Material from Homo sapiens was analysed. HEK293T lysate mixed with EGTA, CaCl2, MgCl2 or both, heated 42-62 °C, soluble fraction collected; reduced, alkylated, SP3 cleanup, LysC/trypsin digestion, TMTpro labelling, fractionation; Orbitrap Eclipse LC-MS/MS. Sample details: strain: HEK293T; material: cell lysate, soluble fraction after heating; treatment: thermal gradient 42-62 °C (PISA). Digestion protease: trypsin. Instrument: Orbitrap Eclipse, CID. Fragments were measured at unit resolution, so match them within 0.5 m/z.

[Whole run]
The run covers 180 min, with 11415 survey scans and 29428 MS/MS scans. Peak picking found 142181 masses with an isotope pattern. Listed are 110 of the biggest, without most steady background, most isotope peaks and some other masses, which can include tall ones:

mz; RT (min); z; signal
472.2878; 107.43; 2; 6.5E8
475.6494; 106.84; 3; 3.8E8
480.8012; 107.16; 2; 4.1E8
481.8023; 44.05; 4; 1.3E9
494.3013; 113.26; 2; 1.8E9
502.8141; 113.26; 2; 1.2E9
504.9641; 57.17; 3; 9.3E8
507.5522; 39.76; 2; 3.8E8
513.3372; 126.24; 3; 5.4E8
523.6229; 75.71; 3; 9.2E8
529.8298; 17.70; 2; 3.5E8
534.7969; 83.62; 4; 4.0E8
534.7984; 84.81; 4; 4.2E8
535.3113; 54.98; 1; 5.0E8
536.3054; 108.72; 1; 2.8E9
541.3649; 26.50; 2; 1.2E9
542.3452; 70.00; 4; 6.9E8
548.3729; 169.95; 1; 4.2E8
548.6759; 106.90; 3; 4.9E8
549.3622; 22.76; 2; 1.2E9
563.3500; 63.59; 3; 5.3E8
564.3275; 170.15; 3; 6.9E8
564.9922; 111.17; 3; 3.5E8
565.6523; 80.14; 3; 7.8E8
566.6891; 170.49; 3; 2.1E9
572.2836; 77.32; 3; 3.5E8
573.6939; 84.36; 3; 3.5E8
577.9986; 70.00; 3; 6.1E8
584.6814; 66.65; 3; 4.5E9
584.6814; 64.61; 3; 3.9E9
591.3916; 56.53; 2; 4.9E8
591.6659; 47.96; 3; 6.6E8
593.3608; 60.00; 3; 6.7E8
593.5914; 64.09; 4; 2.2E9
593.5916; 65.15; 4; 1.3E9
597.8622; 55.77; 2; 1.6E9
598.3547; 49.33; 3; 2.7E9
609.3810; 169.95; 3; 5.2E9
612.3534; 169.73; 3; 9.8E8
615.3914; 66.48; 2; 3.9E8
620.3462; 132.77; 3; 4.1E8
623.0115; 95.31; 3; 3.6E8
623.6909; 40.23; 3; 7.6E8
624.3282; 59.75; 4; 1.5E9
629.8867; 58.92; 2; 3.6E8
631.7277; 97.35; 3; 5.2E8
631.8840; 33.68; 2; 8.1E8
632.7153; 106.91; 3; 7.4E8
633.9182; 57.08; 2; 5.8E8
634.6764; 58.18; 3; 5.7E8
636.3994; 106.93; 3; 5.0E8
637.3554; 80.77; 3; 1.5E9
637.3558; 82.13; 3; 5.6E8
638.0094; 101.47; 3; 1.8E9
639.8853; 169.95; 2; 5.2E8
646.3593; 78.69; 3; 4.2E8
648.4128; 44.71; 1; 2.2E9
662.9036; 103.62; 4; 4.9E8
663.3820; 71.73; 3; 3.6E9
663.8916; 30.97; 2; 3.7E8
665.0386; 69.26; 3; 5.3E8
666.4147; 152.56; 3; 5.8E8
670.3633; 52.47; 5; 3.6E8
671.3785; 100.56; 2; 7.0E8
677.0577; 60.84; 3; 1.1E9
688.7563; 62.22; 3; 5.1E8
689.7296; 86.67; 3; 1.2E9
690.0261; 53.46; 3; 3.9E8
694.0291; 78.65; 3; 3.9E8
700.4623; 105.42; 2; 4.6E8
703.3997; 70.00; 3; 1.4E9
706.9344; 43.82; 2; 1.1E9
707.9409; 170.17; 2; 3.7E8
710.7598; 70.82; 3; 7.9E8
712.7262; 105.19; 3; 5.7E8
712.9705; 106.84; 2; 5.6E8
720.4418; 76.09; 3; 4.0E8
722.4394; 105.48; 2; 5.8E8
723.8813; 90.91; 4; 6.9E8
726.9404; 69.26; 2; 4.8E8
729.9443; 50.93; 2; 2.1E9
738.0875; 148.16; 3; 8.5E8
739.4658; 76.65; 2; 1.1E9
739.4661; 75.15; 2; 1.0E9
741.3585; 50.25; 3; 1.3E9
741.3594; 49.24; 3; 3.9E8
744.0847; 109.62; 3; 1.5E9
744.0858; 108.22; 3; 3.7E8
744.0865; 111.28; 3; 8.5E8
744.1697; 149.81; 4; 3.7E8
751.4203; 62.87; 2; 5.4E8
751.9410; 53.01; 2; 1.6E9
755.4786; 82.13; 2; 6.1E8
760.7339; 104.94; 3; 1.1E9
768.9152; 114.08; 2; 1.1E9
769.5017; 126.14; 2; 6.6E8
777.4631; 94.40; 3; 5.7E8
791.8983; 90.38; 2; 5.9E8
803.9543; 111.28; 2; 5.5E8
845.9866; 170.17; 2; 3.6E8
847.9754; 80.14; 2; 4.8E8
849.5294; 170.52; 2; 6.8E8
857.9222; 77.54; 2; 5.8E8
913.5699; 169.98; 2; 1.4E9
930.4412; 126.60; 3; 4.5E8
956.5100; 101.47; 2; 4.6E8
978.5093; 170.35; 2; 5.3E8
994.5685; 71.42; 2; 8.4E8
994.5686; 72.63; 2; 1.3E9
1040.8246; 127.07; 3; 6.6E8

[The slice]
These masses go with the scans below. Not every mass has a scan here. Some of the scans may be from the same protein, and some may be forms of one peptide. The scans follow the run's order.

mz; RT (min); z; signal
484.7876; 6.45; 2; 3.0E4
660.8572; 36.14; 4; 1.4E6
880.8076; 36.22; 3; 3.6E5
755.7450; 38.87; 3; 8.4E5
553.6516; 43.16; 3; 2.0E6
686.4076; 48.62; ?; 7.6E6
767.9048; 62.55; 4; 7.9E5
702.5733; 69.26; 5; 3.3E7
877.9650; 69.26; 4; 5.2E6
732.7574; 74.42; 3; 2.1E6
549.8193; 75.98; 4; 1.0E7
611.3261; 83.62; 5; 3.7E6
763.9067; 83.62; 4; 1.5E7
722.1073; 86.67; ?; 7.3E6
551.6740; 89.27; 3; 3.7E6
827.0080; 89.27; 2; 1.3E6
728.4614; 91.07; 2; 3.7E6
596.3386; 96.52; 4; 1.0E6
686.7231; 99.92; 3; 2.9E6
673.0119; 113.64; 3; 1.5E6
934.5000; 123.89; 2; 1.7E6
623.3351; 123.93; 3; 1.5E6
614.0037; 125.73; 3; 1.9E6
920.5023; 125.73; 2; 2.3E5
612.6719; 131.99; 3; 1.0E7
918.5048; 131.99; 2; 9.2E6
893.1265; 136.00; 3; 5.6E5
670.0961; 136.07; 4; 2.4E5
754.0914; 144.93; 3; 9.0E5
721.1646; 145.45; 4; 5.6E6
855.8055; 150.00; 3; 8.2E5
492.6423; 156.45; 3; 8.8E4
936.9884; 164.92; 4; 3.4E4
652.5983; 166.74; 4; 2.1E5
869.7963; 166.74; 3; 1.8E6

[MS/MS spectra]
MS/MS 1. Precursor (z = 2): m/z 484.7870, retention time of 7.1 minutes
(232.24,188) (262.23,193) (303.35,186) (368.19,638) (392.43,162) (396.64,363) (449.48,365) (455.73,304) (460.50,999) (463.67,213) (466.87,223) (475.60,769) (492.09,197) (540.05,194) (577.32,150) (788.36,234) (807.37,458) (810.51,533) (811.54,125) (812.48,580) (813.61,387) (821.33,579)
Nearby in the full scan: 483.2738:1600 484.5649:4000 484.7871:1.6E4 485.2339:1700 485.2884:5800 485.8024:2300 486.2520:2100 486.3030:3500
Peptide call: no peptide assigned

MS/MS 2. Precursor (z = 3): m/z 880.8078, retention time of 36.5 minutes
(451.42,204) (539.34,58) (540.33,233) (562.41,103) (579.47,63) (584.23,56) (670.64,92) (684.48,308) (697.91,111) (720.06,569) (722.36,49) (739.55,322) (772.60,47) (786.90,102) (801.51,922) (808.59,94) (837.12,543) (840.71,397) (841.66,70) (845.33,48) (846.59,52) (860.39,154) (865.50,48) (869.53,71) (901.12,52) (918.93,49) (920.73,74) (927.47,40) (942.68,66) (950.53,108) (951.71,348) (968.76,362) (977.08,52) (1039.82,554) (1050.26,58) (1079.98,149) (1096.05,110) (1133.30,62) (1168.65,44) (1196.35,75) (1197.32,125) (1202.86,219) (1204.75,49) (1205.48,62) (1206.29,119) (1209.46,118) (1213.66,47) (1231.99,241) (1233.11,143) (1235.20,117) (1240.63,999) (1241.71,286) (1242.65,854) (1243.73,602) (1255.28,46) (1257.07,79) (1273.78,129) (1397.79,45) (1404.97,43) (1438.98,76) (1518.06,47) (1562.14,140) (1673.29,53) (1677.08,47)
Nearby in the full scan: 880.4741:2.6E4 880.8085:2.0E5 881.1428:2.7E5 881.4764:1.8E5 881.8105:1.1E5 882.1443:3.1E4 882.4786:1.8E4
Peptide call: [TMTpro]-AGK[TMTpro]VDC[Carbamidomethyl]QAYAQTC[Carbamidomethyl]QK[TMTpro]
Match confidence: near certain
Peak annotations:
801.51 b9 2+
720.06 b8 2+
1039.82 y6
837.12 b10 2+
840.71 y4
968.76 y5
951.71 b12 2+
739.55 y3
684.48 b7 2+
1202.86 y7
451.42 y1
1079.98 b5
1562.14 y10
1273.78 y8
1438.98 b8
841.66 y4 iso1
942.68 b12-H2O 2+
579.47 y2
1133.30 y14 2+
1673.29 b10
901.12 b11 2+
1677.08 y11
772.60 y10-H2O 2+

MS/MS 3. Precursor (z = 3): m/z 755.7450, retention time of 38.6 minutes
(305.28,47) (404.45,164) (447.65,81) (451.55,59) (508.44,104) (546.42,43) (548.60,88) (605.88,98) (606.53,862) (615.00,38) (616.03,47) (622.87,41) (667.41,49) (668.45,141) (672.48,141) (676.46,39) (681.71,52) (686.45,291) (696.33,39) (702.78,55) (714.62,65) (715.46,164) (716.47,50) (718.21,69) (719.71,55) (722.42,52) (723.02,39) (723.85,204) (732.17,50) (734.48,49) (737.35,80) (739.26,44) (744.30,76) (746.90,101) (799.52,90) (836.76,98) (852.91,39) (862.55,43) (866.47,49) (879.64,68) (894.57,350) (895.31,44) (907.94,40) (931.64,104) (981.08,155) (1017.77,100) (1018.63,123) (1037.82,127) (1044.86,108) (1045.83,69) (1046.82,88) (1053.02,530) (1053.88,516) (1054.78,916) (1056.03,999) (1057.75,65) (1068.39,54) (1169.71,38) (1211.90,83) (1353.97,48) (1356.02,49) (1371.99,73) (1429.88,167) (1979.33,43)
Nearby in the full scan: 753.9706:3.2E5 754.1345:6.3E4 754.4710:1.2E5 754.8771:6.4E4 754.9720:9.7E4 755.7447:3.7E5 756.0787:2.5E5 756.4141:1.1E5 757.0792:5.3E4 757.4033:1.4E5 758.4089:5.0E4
Peptide call: [TMTpro]-VK[TMTpro]PYDC[Carbamidomethyl]PEC[Carbamidomethyl]GK[TMTpro]
Match confidence: near certain
Peak annotations:
1054.78 y6
606.53 b5 2+
894.57 y5
686.45 b6 2+
1429.88 y9
404.45 b1
715.46 y9 2+
668.45 y3
508.44 y2
931.64 y10 2+
836.76 b2
799.52 b8 2+
1211.90 b5
447.65 y5 2+
1371.99 b6
879.64 b9 2+
451.55 y1
1353.97 b6-H2O
1169.71 y7

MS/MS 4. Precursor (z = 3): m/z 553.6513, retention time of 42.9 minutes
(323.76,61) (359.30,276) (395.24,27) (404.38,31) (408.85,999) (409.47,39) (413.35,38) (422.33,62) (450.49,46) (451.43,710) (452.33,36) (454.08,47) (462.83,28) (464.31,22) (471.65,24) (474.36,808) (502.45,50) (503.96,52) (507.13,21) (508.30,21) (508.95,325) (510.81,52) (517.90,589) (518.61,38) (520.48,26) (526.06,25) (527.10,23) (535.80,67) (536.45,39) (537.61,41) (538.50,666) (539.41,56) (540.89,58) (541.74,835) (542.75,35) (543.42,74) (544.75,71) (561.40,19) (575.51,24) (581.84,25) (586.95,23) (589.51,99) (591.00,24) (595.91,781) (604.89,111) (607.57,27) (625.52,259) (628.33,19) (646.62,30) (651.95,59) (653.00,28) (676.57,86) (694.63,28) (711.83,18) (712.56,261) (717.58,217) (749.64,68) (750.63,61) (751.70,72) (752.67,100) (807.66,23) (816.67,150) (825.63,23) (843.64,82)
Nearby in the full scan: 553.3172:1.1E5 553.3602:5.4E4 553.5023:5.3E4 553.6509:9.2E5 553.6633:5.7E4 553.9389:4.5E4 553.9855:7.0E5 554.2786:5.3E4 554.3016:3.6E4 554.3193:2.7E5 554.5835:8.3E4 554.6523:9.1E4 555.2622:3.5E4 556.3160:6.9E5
Peptide call: [TMTpro]-GAAAAAVMSSSK[TMTpro]
Match confidence: near certain
Peak annotations:
408.85 b7 2+
474.36 b8 2+
595.91 b11-H2O 2+
451.43 y1
538.50 y2
517.90 b9 2+
508.95 b9-H2O 2+
359.30 b6 2+
712.56 y4
625.52 y3
717.58 b6
816.67 b7
604.89 b11 2+ or y10-H2O 2+
843.64 y5
539.41 y2 iso1
452.33 y1 iso1
520.48 y2-H2O
575.51 b4
825.63 y5-H2O

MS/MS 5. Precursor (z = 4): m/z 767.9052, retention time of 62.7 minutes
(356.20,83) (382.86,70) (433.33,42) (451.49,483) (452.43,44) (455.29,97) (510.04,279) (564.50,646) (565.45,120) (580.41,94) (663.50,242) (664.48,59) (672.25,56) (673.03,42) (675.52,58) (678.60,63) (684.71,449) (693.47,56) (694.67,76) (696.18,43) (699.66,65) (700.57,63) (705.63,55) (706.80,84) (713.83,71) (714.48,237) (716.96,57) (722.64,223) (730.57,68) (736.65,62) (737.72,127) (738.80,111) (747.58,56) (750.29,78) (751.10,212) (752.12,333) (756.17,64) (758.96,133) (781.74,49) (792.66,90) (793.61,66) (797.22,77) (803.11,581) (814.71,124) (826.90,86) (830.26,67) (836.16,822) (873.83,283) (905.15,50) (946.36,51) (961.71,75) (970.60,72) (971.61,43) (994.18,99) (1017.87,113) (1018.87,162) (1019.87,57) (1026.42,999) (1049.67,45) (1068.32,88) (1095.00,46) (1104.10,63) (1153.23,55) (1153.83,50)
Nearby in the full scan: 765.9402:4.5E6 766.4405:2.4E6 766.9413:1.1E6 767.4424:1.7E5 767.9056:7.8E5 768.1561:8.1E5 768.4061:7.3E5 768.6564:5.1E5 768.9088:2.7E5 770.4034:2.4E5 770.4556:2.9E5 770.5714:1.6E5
Peptide call: [TMTpro]-QM[Oxidation]IAVADENQNHHLEPEEVLK[TMTpro]
Match confidence: near certain
Peak annotations:
1026.42 b15 2+
836.16 b19 3+ or b12 2+
564.50 y2
803.11 b18 3+
451.49 y1
684.71 b15 3+
873.83 b20 3+ or y20-H2O 3+
510.04 y6 2+
663.50 y3
1018.87 y6
758.96 b11-H2O 2+ or y10-H2O 2+
565.45 y2 iso1
580.41 b2
792.66 y4
1068.32 y15 2+
961.71 b14 2+
664.48 y3 iso1
675.52 b3-H2O
1019.87 y6 iso1
693.47 b3
747.58 b4-NH3
1153.23 y17 2+
946.36 y13 2+
905.15 b13 2+
1049.67 b7
452.43 y1 iso1
433.33 b1

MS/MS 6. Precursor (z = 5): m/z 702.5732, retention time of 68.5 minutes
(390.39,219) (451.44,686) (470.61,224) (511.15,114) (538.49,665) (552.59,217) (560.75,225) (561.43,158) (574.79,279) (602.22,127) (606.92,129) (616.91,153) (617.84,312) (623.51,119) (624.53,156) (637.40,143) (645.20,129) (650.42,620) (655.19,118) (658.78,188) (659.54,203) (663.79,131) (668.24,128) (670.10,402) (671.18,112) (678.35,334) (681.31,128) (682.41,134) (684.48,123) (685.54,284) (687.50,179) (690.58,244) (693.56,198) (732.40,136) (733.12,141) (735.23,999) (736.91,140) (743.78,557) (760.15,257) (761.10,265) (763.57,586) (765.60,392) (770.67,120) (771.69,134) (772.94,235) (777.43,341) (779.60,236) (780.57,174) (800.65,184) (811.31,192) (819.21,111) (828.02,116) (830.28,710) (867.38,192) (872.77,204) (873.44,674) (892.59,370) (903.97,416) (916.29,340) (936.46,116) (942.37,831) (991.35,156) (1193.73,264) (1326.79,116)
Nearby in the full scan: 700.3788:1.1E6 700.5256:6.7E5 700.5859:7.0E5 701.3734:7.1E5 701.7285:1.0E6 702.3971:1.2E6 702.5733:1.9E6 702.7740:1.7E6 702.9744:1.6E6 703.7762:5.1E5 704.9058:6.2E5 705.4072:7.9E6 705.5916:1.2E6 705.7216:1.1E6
Peptide call: [TMTpro]-DDDIEEGDLPEHK[TMTpro]RPSAPVDFSK[TMTpro]
Match confidence: near certain
Peak annotations:
735.23 y14 3+
942.37 b20 3+
830.28 y17 3+
451.44 y1
873.44 y18 3+
538.49 y2
650.42 b3
763.57 b4
903.97 b19 3+
892.59 b5
916.29 y19 3+
685.54 y3
1193.73 b8
800.65 y4

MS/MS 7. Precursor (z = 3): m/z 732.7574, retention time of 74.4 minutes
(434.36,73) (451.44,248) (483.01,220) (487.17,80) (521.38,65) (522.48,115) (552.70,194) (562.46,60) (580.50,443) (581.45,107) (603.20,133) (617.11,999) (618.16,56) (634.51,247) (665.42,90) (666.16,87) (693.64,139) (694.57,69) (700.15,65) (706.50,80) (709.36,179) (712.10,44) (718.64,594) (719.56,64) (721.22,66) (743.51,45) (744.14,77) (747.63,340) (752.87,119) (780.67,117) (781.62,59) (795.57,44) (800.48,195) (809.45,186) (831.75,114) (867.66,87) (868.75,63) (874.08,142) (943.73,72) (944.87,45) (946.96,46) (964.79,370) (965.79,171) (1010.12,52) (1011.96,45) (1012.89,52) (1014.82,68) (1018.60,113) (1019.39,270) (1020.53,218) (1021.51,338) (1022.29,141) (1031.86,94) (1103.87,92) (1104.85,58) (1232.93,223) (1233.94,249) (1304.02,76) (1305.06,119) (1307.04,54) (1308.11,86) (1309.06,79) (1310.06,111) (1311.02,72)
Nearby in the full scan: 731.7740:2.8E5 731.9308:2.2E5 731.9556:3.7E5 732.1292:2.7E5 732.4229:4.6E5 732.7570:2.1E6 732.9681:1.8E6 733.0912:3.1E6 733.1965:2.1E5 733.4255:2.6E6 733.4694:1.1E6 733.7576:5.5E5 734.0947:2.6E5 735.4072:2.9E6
Peptide call: [TMTpro]-RITSPLMEPSSIEK[TMTpro]
Match confidence: near certain
Peak annotations:
617.11 b8 2+
580.50 y2
964.79 y6
451.44 y1
1232.93 b8
483.01 y6 2+
552.70 b7 2+
809.45 b12 2+
965.79 y6 iso1
693.64 y3
780.67 y4
831.75 a5
581.45 y2 iso1
1103.87 b7
665.42 b9 2+
867.66 y5
487.17 b6 2+
694.57 y3 iso1
700.15 b10-H2O 2+
562.46 y2-H2O
781.62 y4 iso1
1104.85 b7 iso1

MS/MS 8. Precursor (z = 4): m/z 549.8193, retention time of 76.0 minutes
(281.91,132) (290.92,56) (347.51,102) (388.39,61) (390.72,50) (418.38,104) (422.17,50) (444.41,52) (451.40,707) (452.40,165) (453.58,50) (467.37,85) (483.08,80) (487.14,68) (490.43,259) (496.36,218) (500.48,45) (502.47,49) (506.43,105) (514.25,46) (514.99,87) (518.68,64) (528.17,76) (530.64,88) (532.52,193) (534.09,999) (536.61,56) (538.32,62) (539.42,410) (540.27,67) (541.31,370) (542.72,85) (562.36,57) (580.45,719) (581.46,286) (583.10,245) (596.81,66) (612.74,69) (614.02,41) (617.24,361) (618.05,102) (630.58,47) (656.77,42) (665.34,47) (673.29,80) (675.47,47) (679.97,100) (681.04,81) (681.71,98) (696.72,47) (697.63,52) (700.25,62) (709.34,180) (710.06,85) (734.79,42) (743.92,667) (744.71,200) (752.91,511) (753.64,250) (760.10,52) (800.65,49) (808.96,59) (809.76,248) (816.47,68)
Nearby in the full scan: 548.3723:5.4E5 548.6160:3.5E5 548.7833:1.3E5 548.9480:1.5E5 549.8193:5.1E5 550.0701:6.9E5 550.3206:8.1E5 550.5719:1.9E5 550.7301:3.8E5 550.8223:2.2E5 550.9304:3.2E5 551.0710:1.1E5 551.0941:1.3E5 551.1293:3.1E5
Same neutral mass as scan 7, at another charge, but 2 min later. The peaks in common include that scan's b8 2+, b9 2+, b12 2+, y1, y2 and y6 2+.
Peptide call: [TMTpro]-RITSPLMEPSSIEK[TMTpro]
Match confidence: near certain
Peak annotations:
580.45 y2
451.40 y1
752.91 b11 2+
617.24 b8 2+
581.46 y2 iso1
452.40 y1 iso1
347.51 y3 2+
483.08 y6 2+
808.96 b12 2+
562.36 y2-H2O
665.34 b9 2+

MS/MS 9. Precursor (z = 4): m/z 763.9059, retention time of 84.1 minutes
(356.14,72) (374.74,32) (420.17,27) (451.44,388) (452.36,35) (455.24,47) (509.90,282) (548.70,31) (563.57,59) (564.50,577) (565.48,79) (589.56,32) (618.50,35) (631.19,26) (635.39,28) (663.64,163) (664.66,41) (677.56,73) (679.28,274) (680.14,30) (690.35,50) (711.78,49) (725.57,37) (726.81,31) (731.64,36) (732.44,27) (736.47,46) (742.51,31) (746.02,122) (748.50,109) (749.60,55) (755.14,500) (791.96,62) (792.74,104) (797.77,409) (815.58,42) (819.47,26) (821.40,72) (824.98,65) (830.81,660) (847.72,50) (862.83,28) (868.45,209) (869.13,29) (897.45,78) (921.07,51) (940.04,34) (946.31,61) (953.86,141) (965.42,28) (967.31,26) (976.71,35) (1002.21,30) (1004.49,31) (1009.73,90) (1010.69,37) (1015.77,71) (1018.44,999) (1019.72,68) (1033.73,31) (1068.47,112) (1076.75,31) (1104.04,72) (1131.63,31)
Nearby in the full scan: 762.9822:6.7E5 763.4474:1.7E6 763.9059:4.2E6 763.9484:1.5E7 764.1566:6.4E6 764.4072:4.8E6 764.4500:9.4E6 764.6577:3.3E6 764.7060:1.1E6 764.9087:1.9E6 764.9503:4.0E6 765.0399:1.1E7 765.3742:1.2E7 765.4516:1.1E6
Compared with scan 5, the neutral mass is about 16.00 Da lighter. Recurring here: that scan's y1, y2, y3, y4, y6 2+, y13 2+ and y15 2+. Shifted by that mass, divided by the ion's charge: scan 5's b3 to 677.56, b7 to 1033.73, b14 2+ to 953.86, b15 2+ to 1018.44, b15 3+ to 679.28.
Peptide call: [TMTpro]-QMIAVADENQNHHLEPEEVLK[TMTpro]
Match confidence: near certain
Peak annotations:
1018.44 b15 2+
830.81 y19 3+ or b19 3+
564.50 y2
797.77 b18 3+
451.44 y1
509.90 y6 2+
679.28 b15 3+
868.45 b20 3+ or y20-H2O 3+
663.64 y3
953.86 b14 2+
1068.47 y15 2+
748.50 b4
792.74 y4
565.48 y2 iso1
677.56 b3
946.31 y13 2+
749.60 b4 iso1
847.72 b5
664.66 y3 iso1
452.36 y1 iso1
1033.73 b7

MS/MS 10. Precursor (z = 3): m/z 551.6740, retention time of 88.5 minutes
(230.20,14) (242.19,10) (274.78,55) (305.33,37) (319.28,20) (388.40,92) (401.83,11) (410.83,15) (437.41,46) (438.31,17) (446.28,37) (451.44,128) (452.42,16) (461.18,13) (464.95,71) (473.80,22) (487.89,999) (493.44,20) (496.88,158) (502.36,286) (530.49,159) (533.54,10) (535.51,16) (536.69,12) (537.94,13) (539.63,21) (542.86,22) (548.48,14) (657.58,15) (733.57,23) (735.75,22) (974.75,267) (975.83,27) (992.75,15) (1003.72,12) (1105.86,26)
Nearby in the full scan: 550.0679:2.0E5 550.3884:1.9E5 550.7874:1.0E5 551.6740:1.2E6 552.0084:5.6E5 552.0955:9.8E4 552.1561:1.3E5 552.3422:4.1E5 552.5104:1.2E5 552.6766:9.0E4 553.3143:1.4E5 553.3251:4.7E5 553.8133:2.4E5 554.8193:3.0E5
Peptide call: [TMTpro]-SIDISATIPK[TMTpro]
Match confidence: very likely
Peak annotations:
487.89 b7-H2O 2+
974.75 b7-H2O
530.49 y2-H2O
496.88 b7 2+
451.44 y1
274.78 y2 2+
437.41 b6-H2O 2+
446.28 b6 2+
975.83 b7-H2O iso1
1105.86 b8
733.57 b4
452.42 y1 iso1
992.75 b7

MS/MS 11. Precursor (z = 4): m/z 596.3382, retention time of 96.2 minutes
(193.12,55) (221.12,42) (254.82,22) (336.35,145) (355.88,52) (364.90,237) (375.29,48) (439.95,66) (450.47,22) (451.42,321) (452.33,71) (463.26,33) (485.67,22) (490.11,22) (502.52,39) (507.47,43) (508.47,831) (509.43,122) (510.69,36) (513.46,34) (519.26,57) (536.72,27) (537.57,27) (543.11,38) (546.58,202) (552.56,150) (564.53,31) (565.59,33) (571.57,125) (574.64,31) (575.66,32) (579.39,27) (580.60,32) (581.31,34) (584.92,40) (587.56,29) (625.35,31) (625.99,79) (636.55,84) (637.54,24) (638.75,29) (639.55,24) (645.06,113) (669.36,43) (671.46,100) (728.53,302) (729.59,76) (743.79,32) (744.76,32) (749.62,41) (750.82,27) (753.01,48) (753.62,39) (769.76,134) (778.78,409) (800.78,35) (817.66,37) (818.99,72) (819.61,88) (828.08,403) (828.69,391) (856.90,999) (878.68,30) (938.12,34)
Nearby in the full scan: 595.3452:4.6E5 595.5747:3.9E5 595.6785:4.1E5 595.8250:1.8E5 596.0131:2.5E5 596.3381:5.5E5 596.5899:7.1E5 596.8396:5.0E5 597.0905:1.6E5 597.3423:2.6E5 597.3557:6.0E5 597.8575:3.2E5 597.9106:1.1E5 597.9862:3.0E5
Peptide call: [TMTpro]-AFLIEPEHVNTVGYGK[TMTpro]
Match confidence: near certain
Peak annotations:
856.90 b13 2+
508.47 y2
778.78 b11 2+
828.08 b12 2+
451.42 y1
728.53 y4
364.90 y4 2+
336.35 y3 2+
769.76 b11-H2O 2+
571.57 y8 2+
509.43 y2 iso1
671.46 y3
636.55 b3
729.59 y4 iso1
452.33 y1 iso1
753.01 y11 2+
749.62 b4
817.66 y12 2+
938.12 b14 2+
878.68 b5
637.54 b3 iso1

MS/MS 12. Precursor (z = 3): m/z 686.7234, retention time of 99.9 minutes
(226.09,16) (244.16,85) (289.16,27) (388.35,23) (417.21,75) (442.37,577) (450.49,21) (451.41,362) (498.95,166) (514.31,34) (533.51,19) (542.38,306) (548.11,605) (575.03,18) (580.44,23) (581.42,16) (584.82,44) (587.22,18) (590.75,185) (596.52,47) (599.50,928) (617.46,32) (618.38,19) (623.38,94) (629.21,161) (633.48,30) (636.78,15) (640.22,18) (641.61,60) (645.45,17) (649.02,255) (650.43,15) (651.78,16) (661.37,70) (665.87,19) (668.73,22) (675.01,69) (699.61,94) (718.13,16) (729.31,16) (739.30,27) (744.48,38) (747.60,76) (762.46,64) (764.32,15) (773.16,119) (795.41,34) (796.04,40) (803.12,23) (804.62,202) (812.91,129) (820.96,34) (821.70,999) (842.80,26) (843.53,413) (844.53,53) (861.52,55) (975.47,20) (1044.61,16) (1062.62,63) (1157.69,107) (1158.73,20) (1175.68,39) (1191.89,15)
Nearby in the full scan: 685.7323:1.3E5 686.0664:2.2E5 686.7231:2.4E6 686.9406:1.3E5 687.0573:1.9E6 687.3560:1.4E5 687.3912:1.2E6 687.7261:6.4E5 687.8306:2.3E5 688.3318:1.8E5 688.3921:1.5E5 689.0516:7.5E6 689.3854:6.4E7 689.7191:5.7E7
Peptide call: [Acetyl]-MDQPFTVNSLK[TMTpro]K[TMTpro]
Match confidence: near certain
Peak annotations:
821.70 y9 2+
599.50 y5 2+
548.11 y9 3+
442.37 y2 2+
451.41 y1
542.38 y4 2+ or y9-H2O 3+
649.02 y6 2+
804.62 b11 2+
498.95 y3 2+
629.21 y11 3+
812.91 y9-H2O 2+ or y9-NH3 2+
773.16 y8 2+
1157.69 b10-H2O
699.61 y7 2+
417.21 b3
661.37 b5
762.46 b6
1062.62 b9
861.52 b7
1175.68 b10
744.48 b6-H2O
514.31 b4
289.16 b2
975.47 b8
1158.73 b10-H2O iso1

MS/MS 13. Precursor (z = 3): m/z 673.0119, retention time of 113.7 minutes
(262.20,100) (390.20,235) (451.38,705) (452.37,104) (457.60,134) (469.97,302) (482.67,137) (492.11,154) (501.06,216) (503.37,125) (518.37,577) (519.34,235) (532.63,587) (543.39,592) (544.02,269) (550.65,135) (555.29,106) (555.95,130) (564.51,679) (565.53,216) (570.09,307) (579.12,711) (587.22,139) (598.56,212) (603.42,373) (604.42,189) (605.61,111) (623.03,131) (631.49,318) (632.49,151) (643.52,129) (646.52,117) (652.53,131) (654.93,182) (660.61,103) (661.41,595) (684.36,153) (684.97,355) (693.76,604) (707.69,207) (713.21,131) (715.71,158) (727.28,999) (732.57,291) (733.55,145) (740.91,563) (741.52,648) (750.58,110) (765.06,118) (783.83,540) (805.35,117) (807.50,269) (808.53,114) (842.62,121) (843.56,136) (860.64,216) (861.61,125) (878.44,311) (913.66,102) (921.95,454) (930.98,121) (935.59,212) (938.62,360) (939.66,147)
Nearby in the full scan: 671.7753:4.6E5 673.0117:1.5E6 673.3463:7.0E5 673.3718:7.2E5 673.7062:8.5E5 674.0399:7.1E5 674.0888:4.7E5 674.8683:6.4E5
Peptide call: no confident match

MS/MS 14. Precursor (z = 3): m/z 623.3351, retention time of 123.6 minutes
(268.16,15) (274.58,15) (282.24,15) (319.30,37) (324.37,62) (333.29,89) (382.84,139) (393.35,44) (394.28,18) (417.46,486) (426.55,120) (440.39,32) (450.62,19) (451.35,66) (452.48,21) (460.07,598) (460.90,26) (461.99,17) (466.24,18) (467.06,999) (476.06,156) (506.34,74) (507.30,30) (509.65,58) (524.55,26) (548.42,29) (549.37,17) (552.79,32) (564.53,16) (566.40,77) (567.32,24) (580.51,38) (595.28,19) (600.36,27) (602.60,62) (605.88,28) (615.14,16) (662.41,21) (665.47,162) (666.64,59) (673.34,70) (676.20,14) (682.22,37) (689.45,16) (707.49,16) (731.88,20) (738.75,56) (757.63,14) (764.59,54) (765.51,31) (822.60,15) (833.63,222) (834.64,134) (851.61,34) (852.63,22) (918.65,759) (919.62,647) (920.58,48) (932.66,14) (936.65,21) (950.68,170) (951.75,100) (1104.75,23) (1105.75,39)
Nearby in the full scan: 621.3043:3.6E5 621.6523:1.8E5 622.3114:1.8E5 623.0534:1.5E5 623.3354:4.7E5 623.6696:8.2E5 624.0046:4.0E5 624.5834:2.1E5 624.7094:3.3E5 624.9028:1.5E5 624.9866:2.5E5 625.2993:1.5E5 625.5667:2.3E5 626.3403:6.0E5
Peptide call: [TMTpro]-C[Carbamidomethyl]TVVSVPDSLLW[Dioxidation]R
Match confidence: very likely
Peak annotations:
467.06 b6-H2O 2+
918.65 y7
460.07 y7 2+
833.63 b5-H2O
950.68 b6
665.47 b3
476.06 b6 2+
382.84 b4 2+
834.64 b5-H2O iso1
426.55 b5 2+
951.75 b6 iso1
333.29 b3 2+
566.40 b2
506.34 y3
602.60 y10 2+
666.64 b3 iso1
738.75 b11 2+
764.59 b4
393.35 y2
682.22 b10 2+
851.61 b5
765.51 b4 iso1
507.30 y3 iso1
548.42 b2-H2O
524.55 b7 2+
567.32 b2 iso1
1104.75 y9
852.63 b5 iso1

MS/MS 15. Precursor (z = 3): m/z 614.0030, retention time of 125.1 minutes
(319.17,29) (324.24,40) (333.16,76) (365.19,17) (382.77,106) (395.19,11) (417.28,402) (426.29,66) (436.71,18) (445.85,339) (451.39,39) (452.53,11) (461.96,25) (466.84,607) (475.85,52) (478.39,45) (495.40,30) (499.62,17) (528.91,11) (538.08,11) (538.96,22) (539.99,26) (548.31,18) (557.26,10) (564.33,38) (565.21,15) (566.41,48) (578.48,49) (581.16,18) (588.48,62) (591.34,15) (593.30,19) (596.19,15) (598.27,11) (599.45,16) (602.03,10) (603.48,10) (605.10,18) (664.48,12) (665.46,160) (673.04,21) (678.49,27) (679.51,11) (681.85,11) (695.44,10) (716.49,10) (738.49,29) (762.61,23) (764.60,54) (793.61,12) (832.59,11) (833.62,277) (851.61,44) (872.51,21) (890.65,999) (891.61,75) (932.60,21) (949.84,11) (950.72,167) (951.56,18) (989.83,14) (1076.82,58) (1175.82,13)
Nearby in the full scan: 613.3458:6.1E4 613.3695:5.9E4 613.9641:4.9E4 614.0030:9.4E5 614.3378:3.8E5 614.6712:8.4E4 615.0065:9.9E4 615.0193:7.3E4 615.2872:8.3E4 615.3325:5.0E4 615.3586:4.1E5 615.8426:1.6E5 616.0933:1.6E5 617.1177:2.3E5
Against scan 14, this peptide measures about 28.00 Da lighter. Shared peaks include scan 14's b2, b3, b4, b4 2+, b5, b6, b6 2+ and b11 2+. Shifted by that mass, divided by the ion's charge: that scan's y3 to 478.39, y7 to 890.65, y7 2+ to 445.85, y9 to 1076.82, y10 2+ to 588.48.
Peptide call: [TMTpro]-C[Carbamidomethyl]TVVSVPDSLLW[Trp->Kynurenin]R
Match confidence: very likely
Peak annotations:
890.65 y7
466.84 b6-H2O 2+
445.85 y7 2+
833.62 b5-H2O or b12 2+
950.72 b6
665.46 b3
382.77 b4 2+
891.61 y7 iso1
588.48 y10 2+
1076.82 y9
764.60 b4
475.85 b6 2+
566.41 b2
478.39 y3
851.61 b5
495.40 y8 2+
738.49 b11 2+
678.49 y5
538.96 y9 2+
673.04 b10-H2O 2+
932.60 b6-H2O
951.56 b6 iso1
1175.82 y10
793.61 y6
679.51 y5 iso1

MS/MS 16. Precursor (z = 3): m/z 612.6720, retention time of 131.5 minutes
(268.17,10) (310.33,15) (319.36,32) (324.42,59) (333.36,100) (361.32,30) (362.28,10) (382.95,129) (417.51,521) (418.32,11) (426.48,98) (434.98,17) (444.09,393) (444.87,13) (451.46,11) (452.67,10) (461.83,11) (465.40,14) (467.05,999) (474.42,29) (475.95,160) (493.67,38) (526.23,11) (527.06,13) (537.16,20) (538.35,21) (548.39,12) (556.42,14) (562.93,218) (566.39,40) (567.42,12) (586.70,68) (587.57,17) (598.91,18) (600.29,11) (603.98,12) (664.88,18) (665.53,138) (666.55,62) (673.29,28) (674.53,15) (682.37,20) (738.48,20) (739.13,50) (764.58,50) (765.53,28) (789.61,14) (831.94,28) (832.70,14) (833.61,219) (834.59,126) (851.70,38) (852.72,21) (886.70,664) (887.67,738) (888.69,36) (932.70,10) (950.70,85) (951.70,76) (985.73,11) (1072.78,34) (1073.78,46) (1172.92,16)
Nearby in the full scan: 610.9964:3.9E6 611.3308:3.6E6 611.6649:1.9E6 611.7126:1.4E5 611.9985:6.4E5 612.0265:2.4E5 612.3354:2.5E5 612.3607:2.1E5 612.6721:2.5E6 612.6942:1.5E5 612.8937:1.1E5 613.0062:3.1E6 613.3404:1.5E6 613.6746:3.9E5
Relative to scan 15, this peptide measures about 3.99 Da lighter. Recurring here: scan 15's b2, b3, b4, b4 2+, b5, b6, b6 2+ and b11 2+. Shifted by that mass, divided by the ion's charge: scan 15's y3 to 474.42, y6 to 789.61, y7 to 886.70, y7 2+ to 444.09, y8 2+ to 493.67.
Peptide call: [TMTpro]-C[Carbamidomethyl]TVVSVPDSLLWR
Match confidence: near certain
Peak annotations:
467.05 b6-H2O 2+
886.70 y7
444.09 y7 2+
833.61 b5-H2O
475.95 b6 2+
665.53 b3
382.95 b4 2+
834.59 b5-H2O iso1
333.36 b3 2+
426.48 b5 2+
950.70 b6
586.70 y10 2+
666.55 b3 iso1
764.58 b4
566.39 b2
493.67 y8 2+
851.70 b5
1072.78 y9
361.32 y2
474.42 y3
765.53 b4 iso1
852.72 b5 iso1
538.35 a2
738.48 b11 2+
537.16 y9 2+
789.61 y6
567.42 b2 iso1
985.73 y8
362.28 y2 iso1

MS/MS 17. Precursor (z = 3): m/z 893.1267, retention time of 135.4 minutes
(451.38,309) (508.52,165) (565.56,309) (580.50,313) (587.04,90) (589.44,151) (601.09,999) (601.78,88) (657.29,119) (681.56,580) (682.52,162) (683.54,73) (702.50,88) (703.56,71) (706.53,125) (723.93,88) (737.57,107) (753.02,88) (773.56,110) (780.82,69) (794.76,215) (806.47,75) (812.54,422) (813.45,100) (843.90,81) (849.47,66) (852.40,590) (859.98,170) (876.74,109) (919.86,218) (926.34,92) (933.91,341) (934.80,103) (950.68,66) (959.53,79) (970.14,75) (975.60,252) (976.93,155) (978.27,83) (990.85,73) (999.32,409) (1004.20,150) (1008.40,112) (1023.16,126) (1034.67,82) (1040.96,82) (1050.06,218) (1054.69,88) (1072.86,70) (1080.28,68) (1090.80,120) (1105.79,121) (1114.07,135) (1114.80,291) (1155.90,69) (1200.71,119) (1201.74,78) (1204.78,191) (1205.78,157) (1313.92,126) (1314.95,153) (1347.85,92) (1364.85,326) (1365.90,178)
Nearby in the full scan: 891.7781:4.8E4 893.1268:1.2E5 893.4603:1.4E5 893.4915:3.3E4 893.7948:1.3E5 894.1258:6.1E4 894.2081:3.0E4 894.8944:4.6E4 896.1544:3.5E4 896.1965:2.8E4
Peptide call: [TMTpro]-FHLALENAIC[Carbamidomethyl]NDYMTEK[TMTpro]
Match confidence: near certain
Peak annotations:
601.09 b8 2+
852.40 b12 2+
681.56 y3
812.54 y4
999.32 b14 2+
933.91 b13 2+
1364.85 y8
580.50 y2
451.38 y1
565.56 b7 2+
975.60 y5
794.76 b11 2+
1204.78 y7
1365.90 y8 iso1
508.52 b6 2+
682.52 y3 iso1
1205.78 y7 iso1
589.44 b2
1313.92 b9
1200.71 b8
773.56 b4
737.57 b10 2+
813.45 y4 iso1
702.50 b3
1201.74 b8 iso1

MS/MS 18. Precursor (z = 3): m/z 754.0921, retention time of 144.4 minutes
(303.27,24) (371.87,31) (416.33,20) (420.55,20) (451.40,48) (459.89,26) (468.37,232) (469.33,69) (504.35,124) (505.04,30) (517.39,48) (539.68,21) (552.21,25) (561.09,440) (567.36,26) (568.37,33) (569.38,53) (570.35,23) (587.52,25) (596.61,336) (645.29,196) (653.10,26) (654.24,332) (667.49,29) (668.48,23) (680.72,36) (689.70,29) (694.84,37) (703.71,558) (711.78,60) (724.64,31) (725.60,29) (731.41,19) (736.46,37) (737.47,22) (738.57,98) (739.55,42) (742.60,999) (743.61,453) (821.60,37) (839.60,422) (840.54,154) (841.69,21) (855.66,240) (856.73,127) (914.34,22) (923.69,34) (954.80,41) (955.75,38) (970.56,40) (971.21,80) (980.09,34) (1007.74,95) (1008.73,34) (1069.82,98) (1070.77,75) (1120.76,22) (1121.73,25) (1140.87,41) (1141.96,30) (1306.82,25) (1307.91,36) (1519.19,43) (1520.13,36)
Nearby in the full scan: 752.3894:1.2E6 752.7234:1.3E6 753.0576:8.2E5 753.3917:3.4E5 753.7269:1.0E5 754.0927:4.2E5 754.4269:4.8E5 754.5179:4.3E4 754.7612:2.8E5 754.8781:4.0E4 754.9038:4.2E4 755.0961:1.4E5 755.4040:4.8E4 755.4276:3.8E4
Peptide call: [TMTpro]-NFTATPALADVLPQTLQR
Match confidence: near certain
Peak annotations:
742.60 y6
703.71 b11 2+
743.61 y6 iso1
561.09 b8 2+
839.60 b5
596.61 b9 2+
654.24 b10 2+
855.66 y7
645.29 b10-H2O 2+ or y5
840.54 b5 iso1
856.73 y7 iso1
504.35 b7 2+
1069.82 y9
738.57 b4
1007.74 b7
1070.77 y9 iso1
711.78 y13 2+
517.39 y4
739.55 b4 iso1
954.80 y8
1140.87 y10
821.60 b5-H2O
1008.73 b7 iso1
371.87 y6 2+
724.64 y6-H2O
1141.96 y10 iso1
667.49 b3
587.52 b9-H2O 2+
1306.82 b10
303.27 y2
1120.76 b8
416.33 y3

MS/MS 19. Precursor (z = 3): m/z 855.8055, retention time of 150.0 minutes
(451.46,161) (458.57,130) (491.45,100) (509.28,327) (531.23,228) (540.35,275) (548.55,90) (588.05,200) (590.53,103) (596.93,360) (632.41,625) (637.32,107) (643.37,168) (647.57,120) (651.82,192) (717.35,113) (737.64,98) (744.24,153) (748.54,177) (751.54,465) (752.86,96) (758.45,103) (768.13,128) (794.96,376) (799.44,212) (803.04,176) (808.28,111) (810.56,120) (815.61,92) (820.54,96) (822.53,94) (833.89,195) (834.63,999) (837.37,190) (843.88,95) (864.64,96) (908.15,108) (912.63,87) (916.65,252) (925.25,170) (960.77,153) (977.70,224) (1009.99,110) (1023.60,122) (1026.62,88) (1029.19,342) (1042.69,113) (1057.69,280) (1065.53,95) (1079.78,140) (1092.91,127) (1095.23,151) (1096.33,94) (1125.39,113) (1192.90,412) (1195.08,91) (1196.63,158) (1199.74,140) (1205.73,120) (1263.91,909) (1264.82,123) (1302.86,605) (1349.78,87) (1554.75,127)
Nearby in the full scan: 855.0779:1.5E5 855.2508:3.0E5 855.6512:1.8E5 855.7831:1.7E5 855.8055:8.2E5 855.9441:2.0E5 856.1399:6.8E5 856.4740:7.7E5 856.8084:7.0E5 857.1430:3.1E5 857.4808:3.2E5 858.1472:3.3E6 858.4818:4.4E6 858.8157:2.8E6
Peptide call: [TMTpro]-SVVGTPAYLAPEVLLNQGYNR
Match confidence: near certain
Peak annotations:
1263.91 b10
632.41 b10 2+
1302.86 y11
751.54 y6
1192.90 b9
794.96 b13 2+
1029.19 b17 2+
509.28 y4
1057.69 b18 2+
916.65 b7
977.70 y8
748.54 b5
1196.63 b20 2+
744.24 y13 2+
1079.78 b8
1264.82 b10 iso1
647.57 b4
1205.73 y10
908.15 b15 2+
637.32 y5
590.53 b3
491.45 b2
864.64 y7

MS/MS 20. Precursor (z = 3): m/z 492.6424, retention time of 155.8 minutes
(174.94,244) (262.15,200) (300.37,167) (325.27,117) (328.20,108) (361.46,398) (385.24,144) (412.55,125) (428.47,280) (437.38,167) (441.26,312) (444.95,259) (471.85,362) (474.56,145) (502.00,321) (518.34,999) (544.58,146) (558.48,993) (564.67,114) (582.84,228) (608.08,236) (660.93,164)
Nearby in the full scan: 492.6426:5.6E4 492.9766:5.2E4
Peptide call: [Acetyl]-TAIIK[TMTpro]EIVSR
Match confidence: near certain
Peak annotations:
518.34 y6 2+
558.48 b7 2+
361.46 y3
502.00 b6 2+
441.26 b4
428.47 b5-H2O 2+
174.94 y1
608.08 b8 2+
262.15 y2
437.38 b5 2+
474.56 y4
328.20 b3

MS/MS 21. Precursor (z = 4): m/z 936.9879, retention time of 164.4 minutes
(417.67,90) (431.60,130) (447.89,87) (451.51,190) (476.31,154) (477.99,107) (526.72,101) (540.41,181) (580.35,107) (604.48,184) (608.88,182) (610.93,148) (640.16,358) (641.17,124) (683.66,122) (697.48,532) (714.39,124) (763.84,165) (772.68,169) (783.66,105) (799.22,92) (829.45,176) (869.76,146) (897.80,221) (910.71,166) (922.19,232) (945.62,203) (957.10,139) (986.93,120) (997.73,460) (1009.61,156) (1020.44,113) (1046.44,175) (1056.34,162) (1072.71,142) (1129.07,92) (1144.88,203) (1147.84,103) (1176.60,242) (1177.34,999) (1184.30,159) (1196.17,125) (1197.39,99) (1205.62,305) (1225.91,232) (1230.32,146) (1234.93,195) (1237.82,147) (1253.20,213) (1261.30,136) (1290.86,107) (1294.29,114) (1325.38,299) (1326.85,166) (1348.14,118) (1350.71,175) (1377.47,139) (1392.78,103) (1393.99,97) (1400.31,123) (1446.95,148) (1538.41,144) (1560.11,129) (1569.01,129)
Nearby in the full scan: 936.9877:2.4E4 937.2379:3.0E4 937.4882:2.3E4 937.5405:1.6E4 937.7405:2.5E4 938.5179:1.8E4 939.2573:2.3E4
Peptide call: [TMTpro]-RGSGDTSSLIDPDTSLSELRESLSEVEEK[TMTpro]
Match confidence: very likely
Peak annotations:
697.48 b11 2+
997.73 b17 2+
640.16 b10 2+
1176.60 y18 2+
897.80 b15 2+
451.51 y1
1261.30 b21 2+
714.39 y16 3+
1020.44 y15 2+
580.35 y2
1290.86 y20 2+
526.72 b8 2+

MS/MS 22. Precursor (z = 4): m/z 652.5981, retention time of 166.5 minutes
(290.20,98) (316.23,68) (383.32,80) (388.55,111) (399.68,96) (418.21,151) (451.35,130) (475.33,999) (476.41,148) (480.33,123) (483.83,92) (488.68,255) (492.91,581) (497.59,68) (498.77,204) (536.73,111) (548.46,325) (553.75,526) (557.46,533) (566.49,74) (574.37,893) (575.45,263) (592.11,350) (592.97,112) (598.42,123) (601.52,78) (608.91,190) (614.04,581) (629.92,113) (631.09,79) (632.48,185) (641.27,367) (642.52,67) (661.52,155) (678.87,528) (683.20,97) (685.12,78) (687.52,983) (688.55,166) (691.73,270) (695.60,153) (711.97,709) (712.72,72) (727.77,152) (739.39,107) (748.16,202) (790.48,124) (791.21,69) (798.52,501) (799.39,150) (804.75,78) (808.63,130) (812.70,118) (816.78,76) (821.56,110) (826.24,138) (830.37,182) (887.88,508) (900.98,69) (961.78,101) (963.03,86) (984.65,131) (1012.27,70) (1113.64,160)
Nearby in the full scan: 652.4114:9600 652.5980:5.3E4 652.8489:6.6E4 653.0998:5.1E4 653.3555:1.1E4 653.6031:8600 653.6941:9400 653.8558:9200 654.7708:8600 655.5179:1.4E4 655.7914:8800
Peptide call: [TMTpro]-DGSYAWEIK[TMTpro]DFLVGQDR
Match confidence: near certain
Peak annotations:
475.33 y4
687.52 y6
574.37 y5
614.04 b8 2+
887.88 b10 2+
798.52 b5
691.73 y9 2+
575.45 y5 iso1
748.16 y10 2+
830.37 b9 2+
688.55 y6 iso1
1113.64 b7
418.21 y3
799.39 b5 iso1
476.41 y4 iso1
984.65 b6
812.70 y11 2+
290.20 y2

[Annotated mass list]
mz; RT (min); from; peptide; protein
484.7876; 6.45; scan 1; unlabelled; -
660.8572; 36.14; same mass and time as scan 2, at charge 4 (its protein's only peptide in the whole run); [TMTpro]-AGK[TMTpro]VDC[Carbamidomethyl]QAYAQTC[Carbamidomethyl]QK[TMTpro]; DNAJC10 (rests on one peptide)
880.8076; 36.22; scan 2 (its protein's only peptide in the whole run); [TMTpro]-AGK[TMTpro]VDC[Carbamidomethyl]QAYAQTC[Carbamidomethyl]QK[TMTpro]; DNAJC10 (rests on one peptide)
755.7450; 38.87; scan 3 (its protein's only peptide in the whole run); [TMTpro]-VK[TMTpro]PYDC[Carbamidomethyl]PEC[Carbamidomethyl]GK[TMTpro]; ZNF460 (rests on one peptide)
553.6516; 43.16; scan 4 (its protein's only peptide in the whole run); [TMTpro]-GAAAAAVMSSSK[TMTpro]; SAP130 (rests on one peptide)
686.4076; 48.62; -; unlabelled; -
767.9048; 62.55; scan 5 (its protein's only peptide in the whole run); [TMTpro]-QM[Oxidation]IAVADENQNHHLEPEEVLK[TMTpro]; SDF4 (rests on one peptide)
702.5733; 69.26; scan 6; [TMTpro]-DDDIEEGDLPEHK[TMTpro]RPSAPVDFSK[TMTpro]; MESD
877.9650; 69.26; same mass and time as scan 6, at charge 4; [TMTpro]-DDDIEEGDLPEHK[TMTpro]RPSAPVDFSK[TMTpro]; MESD
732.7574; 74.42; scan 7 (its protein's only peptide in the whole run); [TMTpro]-RITSPLMEPSSIEK[TMTpro]; PSMA5 (rests on one peptide)
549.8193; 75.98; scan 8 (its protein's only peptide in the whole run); [TMTpro]-RITSPLMEPSSIEK[TMTpro]; PSMA5 (rests on one peptide)
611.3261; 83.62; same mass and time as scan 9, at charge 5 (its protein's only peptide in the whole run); [TMTpro]-QMIAVADENQNHHLEPEEVLK[TMTpro]; SDF4 (rests on one peptide)
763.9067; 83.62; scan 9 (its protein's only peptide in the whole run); [TMTpro]-QMIAVADENQNHHLEPEEVLK[TMTpro]; SDF4 (rests on one peptide)
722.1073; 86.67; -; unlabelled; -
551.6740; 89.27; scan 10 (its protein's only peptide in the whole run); [TMTpro]-SIDISATIPK[TMTpro]; NCAPH (rests on one peptide)
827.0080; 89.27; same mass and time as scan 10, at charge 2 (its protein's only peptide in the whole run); [TMTpro]-SIDISATIPK[TMTpro]; NCAPH (rests on one peptide)
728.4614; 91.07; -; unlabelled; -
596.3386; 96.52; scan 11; [TMTpro]-AFLIEPEHVNTVGYGK[TMTpro]; VCPIP1
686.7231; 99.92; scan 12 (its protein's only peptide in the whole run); [Acetyl]-MDQPFTVNSLK[TMTpro]K[TMTpro]; STAMBPL1 (rests on one peptide)
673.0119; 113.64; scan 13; unlabelled; -
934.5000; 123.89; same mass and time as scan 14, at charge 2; [TMTpro]-C[Carbamidomethyl]TVVSVPDSLLW[Dioxidation]R; KCTD12
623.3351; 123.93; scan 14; [TMTpro]-C[Carbamidomethyl]TVVSVPDSLLW[Dioxidation]R; KCTD12
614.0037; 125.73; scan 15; [TMTpro]-C[Carbamidomethyl]TVVSVPDSLLW[Trp->Kynurenin]R; KCTD12
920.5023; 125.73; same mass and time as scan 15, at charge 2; [TMTpro]-C[Carbamidomethyl]TVVSVPDSLLW[Trp->Kynurenin]R; KCTD12
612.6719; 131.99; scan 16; [TMTpro]-C[Carbamidomethyl]TVVSVPDSLLWR; KCTD12
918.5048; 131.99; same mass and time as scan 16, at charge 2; [TMTpro]-C[Carbamidomethyl]TVVSVPDSLLWR; KCTD12
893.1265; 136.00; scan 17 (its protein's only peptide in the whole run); [TMTpro]-FHLALENAIC[Carbamidomethyl]NDYMTEK[TMTpro]; FUT11 (rests on one peptide)
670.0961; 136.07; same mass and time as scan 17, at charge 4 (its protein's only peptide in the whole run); [TMTpro]-FHLALENAIC[Carbamidomethyl]NDYMTEK[TMTpro]; FUT11 (rests on one peptide)
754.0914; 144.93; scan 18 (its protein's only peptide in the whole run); [TMTpro]-NFTATPALADVLPQTLQR; SMYD4 (rests on one peptide)
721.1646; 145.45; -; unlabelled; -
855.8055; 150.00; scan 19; [TMTpro]-SVVGTPAYLAPEVLLNQGYNR; PRKD2
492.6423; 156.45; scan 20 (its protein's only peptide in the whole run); [Acetyl]-TAIIK[TMTpro]EIVSR; PTEN (rests on one peptide)
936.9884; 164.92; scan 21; [TMTpro]-RGSGDTSSLIDPDTSLSELRESLSEVEEK[TMTpro]; LRRFIP2
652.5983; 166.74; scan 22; [TMTpro]-DGSYAWEIK[TMTpro]DFLVGQDR; MESD
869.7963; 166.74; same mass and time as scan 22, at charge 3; [TMTpro]-DGSYAWEIK[TMTpro]DFLVGQDR; MESD

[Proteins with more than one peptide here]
- Scans 6 and 22: 2 peptides of LRP chaperone MESD (MESD, Q14696). These scans cover residues 73-95 and 163-179 of its 234 residues.